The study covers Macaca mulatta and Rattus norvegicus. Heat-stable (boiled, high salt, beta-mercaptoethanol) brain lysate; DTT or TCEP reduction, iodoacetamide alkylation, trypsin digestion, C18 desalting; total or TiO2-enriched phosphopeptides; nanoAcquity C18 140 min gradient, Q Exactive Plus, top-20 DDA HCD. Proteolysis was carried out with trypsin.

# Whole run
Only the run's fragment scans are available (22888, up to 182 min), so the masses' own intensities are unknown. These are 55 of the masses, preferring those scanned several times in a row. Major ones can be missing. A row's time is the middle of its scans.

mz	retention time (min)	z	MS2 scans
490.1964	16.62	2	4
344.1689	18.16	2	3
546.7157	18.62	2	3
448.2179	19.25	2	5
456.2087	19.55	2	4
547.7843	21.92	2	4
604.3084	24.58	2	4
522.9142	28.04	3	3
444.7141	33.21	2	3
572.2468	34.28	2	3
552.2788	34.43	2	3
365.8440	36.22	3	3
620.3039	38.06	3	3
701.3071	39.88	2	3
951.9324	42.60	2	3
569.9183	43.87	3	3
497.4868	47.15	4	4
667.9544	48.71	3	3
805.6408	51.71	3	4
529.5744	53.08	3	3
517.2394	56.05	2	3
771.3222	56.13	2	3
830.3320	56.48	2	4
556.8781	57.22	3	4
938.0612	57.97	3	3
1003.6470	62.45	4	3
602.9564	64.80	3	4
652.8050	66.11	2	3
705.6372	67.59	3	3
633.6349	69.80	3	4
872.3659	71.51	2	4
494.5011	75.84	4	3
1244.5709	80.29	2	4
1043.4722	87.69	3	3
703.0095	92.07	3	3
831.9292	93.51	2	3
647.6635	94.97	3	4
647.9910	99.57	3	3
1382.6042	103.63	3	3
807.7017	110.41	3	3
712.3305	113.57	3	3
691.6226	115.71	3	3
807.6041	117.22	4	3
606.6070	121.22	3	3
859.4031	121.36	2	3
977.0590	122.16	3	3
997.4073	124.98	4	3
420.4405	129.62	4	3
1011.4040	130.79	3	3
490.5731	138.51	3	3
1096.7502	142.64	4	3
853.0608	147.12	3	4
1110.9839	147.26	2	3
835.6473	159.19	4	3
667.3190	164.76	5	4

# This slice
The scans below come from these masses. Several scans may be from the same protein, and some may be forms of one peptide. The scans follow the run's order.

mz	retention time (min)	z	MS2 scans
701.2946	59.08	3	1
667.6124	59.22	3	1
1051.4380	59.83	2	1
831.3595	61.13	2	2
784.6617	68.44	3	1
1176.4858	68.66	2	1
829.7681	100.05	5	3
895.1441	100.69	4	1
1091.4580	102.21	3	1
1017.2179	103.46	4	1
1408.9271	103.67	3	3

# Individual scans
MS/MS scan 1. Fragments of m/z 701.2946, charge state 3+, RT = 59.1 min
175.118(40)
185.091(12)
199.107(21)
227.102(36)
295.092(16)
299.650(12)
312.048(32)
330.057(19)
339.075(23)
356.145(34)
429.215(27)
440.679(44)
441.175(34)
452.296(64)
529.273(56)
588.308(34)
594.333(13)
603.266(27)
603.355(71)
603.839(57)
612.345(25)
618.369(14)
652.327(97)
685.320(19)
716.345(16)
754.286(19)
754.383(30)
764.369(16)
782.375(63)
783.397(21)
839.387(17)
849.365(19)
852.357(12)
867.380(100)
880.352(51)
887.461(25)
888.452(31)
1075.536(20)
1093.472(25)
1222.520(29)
Explained peaks: {"175.118": "y1", "299.650": "y5-H3PO4++", "356.145": "internal PEE", "440.679": "y7++", "441.175": "b4", "529.273": "y4", "685.320": "y6-H3PO4", "754.286": "b7", "782.375": "y7-H3PO4", "839.387": "a8", "849.365": "b8-H2O", "867.380": "b8", "880.352": "y7", "1093.472": "b10", "1222.520": "b11"}
Matches:
#1 TSDHPSELPEEPSS(+79.97)PQER [fairly confident]
Protein: Microtubule-associated protein 2 (Map2, P15146, Rattus norvegicus)

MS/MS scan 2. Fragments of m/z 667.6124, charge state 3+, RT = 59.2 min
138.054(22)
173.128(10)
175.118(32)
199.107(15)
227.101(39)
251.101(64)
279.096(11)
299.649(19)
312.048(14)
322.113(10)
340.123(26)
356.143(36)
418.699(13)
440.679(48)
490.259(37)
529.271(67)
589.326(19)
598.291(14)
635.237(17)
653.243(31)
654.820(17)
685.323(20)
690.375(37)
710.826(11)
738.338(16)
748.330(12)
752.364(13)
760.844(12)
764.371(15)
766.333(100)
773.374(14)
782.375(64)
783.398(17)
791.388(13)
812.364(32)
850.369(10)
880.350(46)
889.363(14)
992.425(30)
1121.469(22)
Against scan 1, the neutral mass is about 101.05 Da lighter. Shared peaks include scan 1's y1, y4, y7 and y7++. Moved by the same mass: scan 1's b4 to 340.123 (b3 here), b7 to 653.243 (b6 here), b8 to 766.333 (b7 here), b10 to 992.425 (b9 here), b11 to 1121.469 (b10 here).
Explained peaks: {"175.118": "y1", "199.107": "internal PE-CO", "227.101": "internal PE", "299.649": "y5-H3PO4++", "322.113": "b3-H2O", "340.123": "b3", "356.143": "internal PEE", "440.679": "y7++", "529.271": "y4", "598.291": "y5-H3PO4", "635.237": "b6-H2O", "653.243": "b6", "685.323": "y6-H3PO4", "738.338": "a7", "766.333": "b7", "782.375": "y7-H3PO4", "880.350": "y7", "992.425": "b9", "1121.469": "b10"}
Matches:
#1 SDHPSELPEEPSS(+79.97)PQER [confident]
Protein: Microtubule-associated protein 2 (Map2, P15146, Rattus norvegicus)

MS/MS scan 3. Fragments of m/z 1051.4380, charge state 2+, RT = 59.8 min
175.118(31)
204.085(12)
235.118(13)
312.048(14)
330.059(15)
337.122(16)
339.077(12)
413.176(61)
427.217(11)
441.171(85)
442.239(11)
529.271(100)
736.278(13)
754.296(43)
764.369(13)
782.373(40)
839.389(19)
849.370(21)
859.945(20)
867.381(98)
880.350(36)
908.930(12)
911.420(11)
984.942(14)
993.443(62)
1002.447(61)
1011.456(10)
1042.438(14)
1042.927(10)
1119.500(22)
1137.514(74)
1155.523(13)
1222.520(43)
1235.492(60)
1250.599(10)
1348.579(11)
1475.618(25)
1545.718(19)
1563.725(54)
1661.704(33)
Same neutral mass as scan 1, at another charge. The peaks in common include scan 1's b4, b7, b8, b11, y1, y4 and y7.
Explained peaks: {"175.118": "y1", "235.118": "internal HP", "413.176": "a4", "427.217": "internal PSEL", "441.171": "b4", "529.271": "y4", "754.296": "b7", "782.373": "y7-H3PO4", "839.389": "a8", "849.370": "b8-H2O", "867.381": "b8", "880.350": "y7", "911.420": "y8-H3PO4", "1002.447": "precursor-H3PO4++", "1042.438": "precursor-H2O++", "1042.927": "precursor-NH3++", "1137.514": "y10-H3PO4", "1222.520": "b11", "1235.492": "y10", "1250.599": "y11-H3PO4", "1348.579": "y11", "1475.618": "b14-H3PO4", "1563.725": "y14-H3PO4", "1661.704": "y14"}
Matches:
#1 TSDHPSELPEEPSS(+79.97)PQER [fairly confident]
#2 TSDHPSELPEEPS(+79.97)SPQER [doubtful]
Same sequence; the site is what is uncertain.
Protein: Microtubule-associated protein 2 (Map2, P15146, Rattus norvegicus)

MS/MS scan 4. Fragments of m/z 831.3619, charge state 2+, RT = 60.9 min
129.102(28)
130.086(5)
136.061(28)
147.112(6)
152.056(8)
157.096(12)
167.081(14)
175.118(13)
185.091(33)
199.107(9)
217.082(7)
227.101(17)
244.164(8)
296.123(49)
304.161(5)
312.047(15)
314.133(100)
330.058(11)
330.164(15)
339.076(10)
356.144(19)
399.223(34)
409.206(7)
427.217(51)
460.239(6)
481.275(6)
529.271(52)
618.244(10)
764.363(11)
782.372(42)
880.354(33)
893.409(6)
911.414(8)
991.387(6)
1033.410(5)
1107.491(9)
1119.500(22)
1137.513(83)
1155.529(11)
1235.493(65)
Against scan 2, the neutral mass is about 339.11 Da lighter. The peaks in common include that scan's y1, y4 and y7. Shifted by that mass: that scan's b6 to 314.133 (b3 here), b7 to 427.217 (b4 here).
Explained peaks: {"157.096": "a2", "167.081": "b2-H2O", "175.118": "y1", "185.091": "b2", "199.107": "internal PE-CO", "217.082": "internal SE", "227.101": "internal PE", "296.123": "b3-H2O", "304.161": "y2", "314.133": "b3", "330.164": "internal SEL", "356.144": "internal PEE", "399.223": "a4", "409.206": "b4-H2O", "427.217": "b4", "529.271": "y4", "618.244": "y10++", "782.372": "precursor-H3PO4++", "880.354": "y7", "911.414": "y8-H3PO4", "991.387": "y8-H2O", "1137.513": "y10-H3PO4", "1235.493": "y10"}
Matches:
#1 PSELPEEPSS(+79.97)PQER [fairly confident]
#2 PSELPEEPS(+79.97)SPQER [doubtful]
Same sequence; the site is what is uncertain.
Protein: Microtubule-associated protein 2 (Map2, P15146, Rattus norvegicus)

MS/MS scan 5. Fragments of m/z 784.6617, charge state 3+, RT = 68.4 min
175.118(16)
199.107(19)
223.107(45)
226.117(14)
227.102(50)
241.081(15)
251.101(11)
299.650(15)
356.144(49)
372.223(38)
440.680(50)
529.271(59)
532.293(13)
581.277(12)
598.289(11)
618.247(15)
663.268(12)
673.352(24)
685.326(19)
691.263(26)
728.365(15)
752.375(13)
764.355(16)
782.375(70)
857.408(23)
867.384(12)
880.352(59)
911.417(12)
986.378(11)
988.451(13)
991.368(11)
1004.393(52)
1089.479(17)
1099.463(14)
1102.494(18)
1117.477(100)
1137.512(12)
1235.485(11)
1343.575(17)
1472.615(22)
Relative to scan 1, the neutral mass is about 250.10 Da heavier. The peaks in common include scan 1's y1, y4, y7 and y7++. Moved by the same mass: that scan's b4 to 691.263 (b6 here), b7 to 1004.393 (b9 here), b8 to 1117.477 (b10 here), b10 to 1343.575 (b12 here), b11 to 1472.615 (b13 here).
Explained peaks: {"175.118": "y1", "199.107": "internal PE-CO", "223.107": "a2", "226.117": "internal PQ", "227.102": "internal PE", "251.101": "b2", "299.650": "y5-H3PO4++", "356.144": "internal PEE", "440.680": "y7++", "529.271": "y4", "598.289": "y5-H3PO4", "618.247": "y10++", "663.268": "a6", "685.326": "y6-H3PO4", "691.263": "b6", "782.375": "y7-H3PO4", "880.352": "y7", "911.417": "y8-H3PO4", "986.378": "b9-H2O", "1004.393": "b9", "1089.479": "a10", "1099.463": "b10-H2O", "1117.477": "b10", "1137.512": "y10-H3PO4", "1235.485": "y10", "1343.575": "b12", "1472.615": "b13"}
Matches:
#1 SYTSDHPSELPEEPSS(+79.97)PQER [confident]
Protein: Microtubule-associated protein 2 (Map2, P15146, Rattus norvegicus)

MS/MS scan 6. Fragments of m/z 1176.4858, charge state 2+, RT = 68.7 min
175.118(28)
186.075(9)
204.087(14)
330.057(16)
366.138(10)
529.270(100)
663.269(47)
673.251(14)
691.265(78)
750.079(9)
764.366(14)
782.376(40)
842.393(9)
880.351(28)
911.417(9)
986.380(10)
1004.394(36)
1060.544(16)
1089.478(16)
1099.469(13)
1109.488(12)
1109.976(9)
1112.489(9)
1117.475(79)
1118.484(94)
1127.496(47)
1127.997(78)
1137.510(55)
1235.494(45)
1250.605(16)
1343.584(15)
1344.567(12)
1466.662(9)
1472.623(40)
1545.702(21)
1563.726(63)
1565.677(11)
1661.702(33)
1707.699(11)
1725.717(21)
Same neutral mass as scan 5, in a different charge state and at about the same time. Recurring here: that scan's b9, b10, b12, b13, y1, y4, y7 and y10.
Explained peaks: {"175.118": "y1", "529.270": "y4", "663.269": "a6", "673.251": "b6-H2O", "691.265": "b6", "782.376": "y7-H3PO4", "880.351": "y7", "911.417": "y8-H3PO4", "986.380": "b9-H2O", "1004.394": "b9", "1089.478": "a10", "1099.469": "b10-H2O", "1117.475": "b10", "1118.484": "b10 13C", "1127.496": "precursor-H3PO4++", "1127.997": "precursor-H3PO4++ 13C", "1137.510": "y10-H3PO4", "1235.494": "y10", "1250.605": "y11-H3PO4", "1343.584": "b12", "1466.662": "y13-H3PO4", "1472.623": "b13", "1563.726": "y14-H3PO4", "1661.702": "y14", "1725.717": "b16-H3PO4"}
Matches:
#1 SYTSDHPSELPEEPSS(+79.97)PQER [leaning]
#2 SYTSDHPSELPEEPS(+79.97)SPQER [doubtful]
Same sequence; the site is what is uncertain.
Protein: Microtubule-associated protein 2 (Map2, P15146, Rattus norvegicus)

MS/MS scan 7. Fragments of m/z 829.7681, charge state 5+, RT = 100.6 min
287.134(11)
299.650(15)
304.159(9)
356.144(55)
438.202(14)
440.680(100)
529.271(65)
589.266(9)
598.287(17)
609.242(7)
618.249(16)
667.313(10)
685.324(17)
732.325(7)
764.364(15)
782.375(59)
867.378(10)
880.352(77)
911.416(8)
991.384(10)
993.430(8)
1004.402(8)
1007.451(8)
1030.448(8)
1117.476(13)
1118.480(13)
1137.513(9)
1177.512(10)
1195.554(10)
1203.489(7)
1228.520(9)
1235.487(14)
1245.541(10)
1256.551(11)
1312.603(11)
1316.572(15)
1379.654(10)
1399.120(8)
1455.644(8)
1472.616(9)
Compared with scan 5, the neutral mass is about 1792.84 Da heavier. Recurring here: that scan's y4, y7, y7++, y10 and y10++.
Explained peaks: {"287.134": "b3", "299.650": "y5-H3PO4++", "304.159": "y2", "356.144": "internal PEE", "440.680": "y7++", "529.271": "y4", "598.287": "y5-H3PO4", "609.242": "y10-H2O++", "618.249": "y10++", "685.324": "y6-H3PO4", "732.325": "b15-H2O++", "782.375": "y7-H3PO4", "880.352": "y7", "911.416": "y8-H3PO4", "991.384": "y8-H2O", "1137.513": "y10-H3PO4", "1235.487": "y10", "1399.120": "b27++", "1455.644": "b28++"}
Matches:
#1 ASQPSPPAHEAGYSTLAQSYTSDHPSELPEEPSS(+79.97)PQER [fairly confident]
Protein: Microtubule-associated protein 2 (Map2, P15146, Rattus norvegicus)

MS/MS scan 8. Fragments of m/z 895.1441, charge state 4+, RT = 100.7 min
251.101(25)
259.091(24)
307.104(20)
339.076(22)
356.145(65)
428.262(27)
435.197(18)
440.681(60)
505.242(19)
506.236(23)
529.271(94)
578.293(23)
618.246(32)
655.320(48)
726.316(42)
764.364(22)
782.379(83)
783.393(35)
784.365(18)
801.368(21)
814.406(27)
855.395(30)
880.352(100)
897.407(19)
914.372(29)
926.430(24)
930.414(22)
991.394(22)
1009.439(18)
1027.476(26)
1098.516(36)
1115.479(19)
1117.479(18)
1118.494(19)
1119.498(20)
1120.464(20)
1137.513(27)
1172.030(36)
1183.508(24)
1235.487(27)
Compared with scan 7, this peptide measures about 567.26 Da lighter. Shared peaks include that scan's y4, y7, y7++, y10 and y10++. Moved by the same mass, divided by the ion's charge: that scan's b27++ to 1115.479 (b21++ here), b28++ to 1172.030 (b22++ here).
Explained peaks: {"251.101": "internal YS", "259.091": "internal EE", "356.145": "internal PEE", "435.197": "b4", "440.681": "y7++", "505.242": "b10-H2O++", "506.236": "b5", "529.271": "y4", "618.246": "y10++", "726.316": "b7", "782.379": "y7-H3PO4", "880.352": "y7", "991.394": "y8-H2O", "1027.476": "b10", "1098.516": "b11", "1115.479": "b21++", "1137.513": "y10-H3PO4", "1172.030": "b22++", "1235.487": "y10"}
Matches:
#1 PAHEAGYSTLAQSYTSDHPSELPEEPSS(+79.97)PQER [leaning]
#2 PAHEAGYSTLAQSYTSDHPSELPEEPS(+79.97)SPQER [doubtful]
Same sequence; the site is what is uncertain.
Protein: Microtubule-associated protein 2 (Map2, P15146, Rattus norvegicus)

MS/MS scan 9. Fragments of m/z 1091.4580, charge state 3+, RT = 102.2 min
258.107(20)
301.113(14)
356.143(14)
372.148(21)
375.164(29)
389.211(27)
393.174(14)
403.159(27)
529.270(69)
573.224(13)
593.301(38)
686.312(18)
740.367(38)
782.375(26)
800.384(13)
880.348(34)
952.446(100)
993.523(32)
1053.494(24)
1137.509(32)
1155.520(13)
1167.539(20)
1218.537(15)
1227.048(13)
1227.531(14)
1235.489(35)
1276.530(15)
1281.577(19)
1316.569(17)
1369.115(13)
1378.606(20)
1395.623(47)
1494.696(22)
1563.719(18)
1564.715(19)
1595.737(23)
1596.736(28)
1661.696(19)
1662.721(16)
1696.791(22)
Explained peaks: {"258.107": "b3", "356.143": "internal PEE", "403.159": "b4-H2O", "529.270": "y4", "782.375": "y7-H3PO4", "880.348": "y7", "1137.509": "y10-H3PO4", "1227.048": "y22-H3PO4++", "1235.489": "y10", "1563.719": "y14-H3PO4", "1564.715": "y14-H3PO4 13C", "1661.696": "y14"}
Matches:
#1 EAGYSTLAQSYTSDHPSELPEEPSS(+79.97)PQER [tentative]
#2 EAGYSTLAQSYTSDHPSELPEEPS(+79.97)SPQER [doubtful]
Same sequence; the site is what is uncertain.
Protein: Microtubule-associated protein 2 (Map2, P15146, Rattus norvegicus), if the peptide is right

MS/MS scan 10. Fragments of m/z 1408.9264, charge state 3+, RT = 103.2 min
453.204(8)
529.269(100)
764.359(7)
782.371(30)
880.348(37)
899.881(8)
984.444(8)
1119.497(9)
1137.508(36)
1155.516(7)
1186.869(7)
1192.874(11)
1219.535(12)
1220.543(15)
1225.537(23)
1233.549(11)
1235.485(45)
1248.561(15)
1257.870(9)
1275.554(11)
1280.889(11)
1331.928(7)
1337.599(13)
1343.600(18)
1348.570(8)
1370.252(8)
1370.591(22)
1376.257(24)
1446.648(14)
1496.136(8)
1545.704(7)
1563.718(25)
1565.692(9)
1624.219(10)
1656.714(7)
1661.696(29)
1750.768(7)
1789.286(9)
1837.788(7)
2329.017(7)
Compared with scan 7, this peptide measures about 79.95 Da heavier. Shared peaks include scan 7's y4, y7 and y10.
Explained peaks: {"453.204": "b5-H3PO4", "529.269": "y4", "782.371": "y7-H3PO4", "880.348": "y7", "899.881": "y15++", "984.444": "b10-H3PO4", "1137.508": "y10-H3PO4", "1233.549": "b24-H3PO4++", "1235.485": "y10", "1348.570": "y11", "1376.257": "precursor-H3PO4+++", "1446.648": "b28-H3PO4++", "1563.718": "y14-H3PO4", "1624.219": "b31-H3PO4++", "1661.696": "y14", "1837.788": "y33++", "2329.017": "b23-H3PO4"}
Matches:
#1 ASQPS(+79.97)PPAHEAGYSTLAQSYTSDHPSELPEEPSS(+79.97)PQER [leaning]
#2 AS(+79.97)QPSPPAHEAGYSTLAQSYTSDHPSELPEEPSS(+79.97)PQER [doubtful]
#3 ASQPS(+79.97)PPAHEAGYSTLAQSYTSDHPSELPEEPS(+79.97)SPQER [doubtful]
Same sequence; the site is what is uncertain.
Protein: Microtubule-associated protein 2 (Map2, P15146, Rattus norvegicus)

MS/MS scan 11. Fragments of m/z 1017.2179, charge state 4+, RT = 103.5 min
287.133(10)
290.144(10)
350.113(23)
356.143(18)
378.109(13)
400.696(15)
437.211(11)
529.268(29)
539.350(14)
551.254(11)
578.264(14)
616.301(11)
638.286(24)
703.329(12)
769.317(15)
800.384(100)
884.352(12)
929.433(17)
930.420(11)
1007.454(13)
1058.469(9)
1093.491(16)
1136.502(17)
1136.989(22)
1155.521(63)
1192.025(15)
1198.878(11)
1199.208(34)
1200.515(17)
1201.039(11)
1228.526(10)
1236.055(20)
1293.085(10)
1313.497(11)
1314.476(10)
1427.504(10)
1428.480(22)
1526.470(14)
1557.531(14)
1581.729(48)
Explained peaks: {"287.133": "b3", "356.143": "internal PEE", "400.696": "y7++", "437.211": "b9++", "529.268": "y4", "578.264": "y10++", "616.301": "y5", "638.286": "b13-H2O++", "703.329": "y6", "800.384": "y7", "929.433": "y8", "1058.469": "y9", "1136.502": "y20++", "1155.521": "y10", "1198.878": "y33+++", "1199.208": "y33+++ 13C", "1200.515": "y21++", "1236.055": "y22++", "1581.729": "y14"}
Matches:
#1 ASQPSPPAHEAGYSTLAQSYTSDHPSELPEEPSSPQER at M+1 [fairly confident]
Protein: Microtubule-associated protein 2 (Map2, P15146, Rattus norvegicus)

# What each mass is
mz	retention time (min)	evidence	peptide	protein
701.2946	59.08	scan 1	TSDHPSELPEEPSS(+79.97)PQER	Map2
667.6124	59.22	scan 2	SDHPSELPEEPSS(+79.97)PQER	Map2
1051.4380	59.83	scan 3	TSDHPSELPEEPSS(+79.97)PQER (site uncertain)	Map2
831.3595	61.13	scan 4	PSELPEEPSS(+79.97)PQER (site uncertain)	Map2
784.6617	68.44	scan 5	SYTSDHPSELPEEPSS(+79.97)PQER	Map2
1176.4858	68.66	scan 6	SYTSDHPSELPEEPSS(+79.97)PQER (site uncertain)	Map2
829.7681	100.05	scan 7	ASQPSPPAHEAGYSTLAQSYTSDHPSELPEEPSS(+79.97)PQER	Map2
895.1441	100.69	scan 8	PAHEAGYSTLAQSYTSDHPSELPEEPSS(+79.97)PQER (site uncertain)	Map2
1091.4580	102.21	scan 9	EAGYSTLAQSYTSDHPSELPEEPSS(+79.97)PQER (only a guess)	Map2, if the peptide is right
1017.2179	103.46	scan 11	ASQPSPPAHEAGYSTLAQSYTSDHPSELPEEPSSPQER at M+1	Map2
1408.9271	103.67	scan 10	ASQPS(+79.97)PPAHEAGYSTLAQSYTSDHPSELPEEPSS(+79.97)PQER (site uncertain)	Map2

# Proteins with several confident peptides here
- Scans 1, 2, 3, 4, 5, 6, 7, 8, 10 and 11: 6 peptides of Microtubule-associated protein 2 (Map2, P15146, Rattus norvegicus). These scans cover residues 624-661 of its 1861 residues. Scan 9 may belong here too.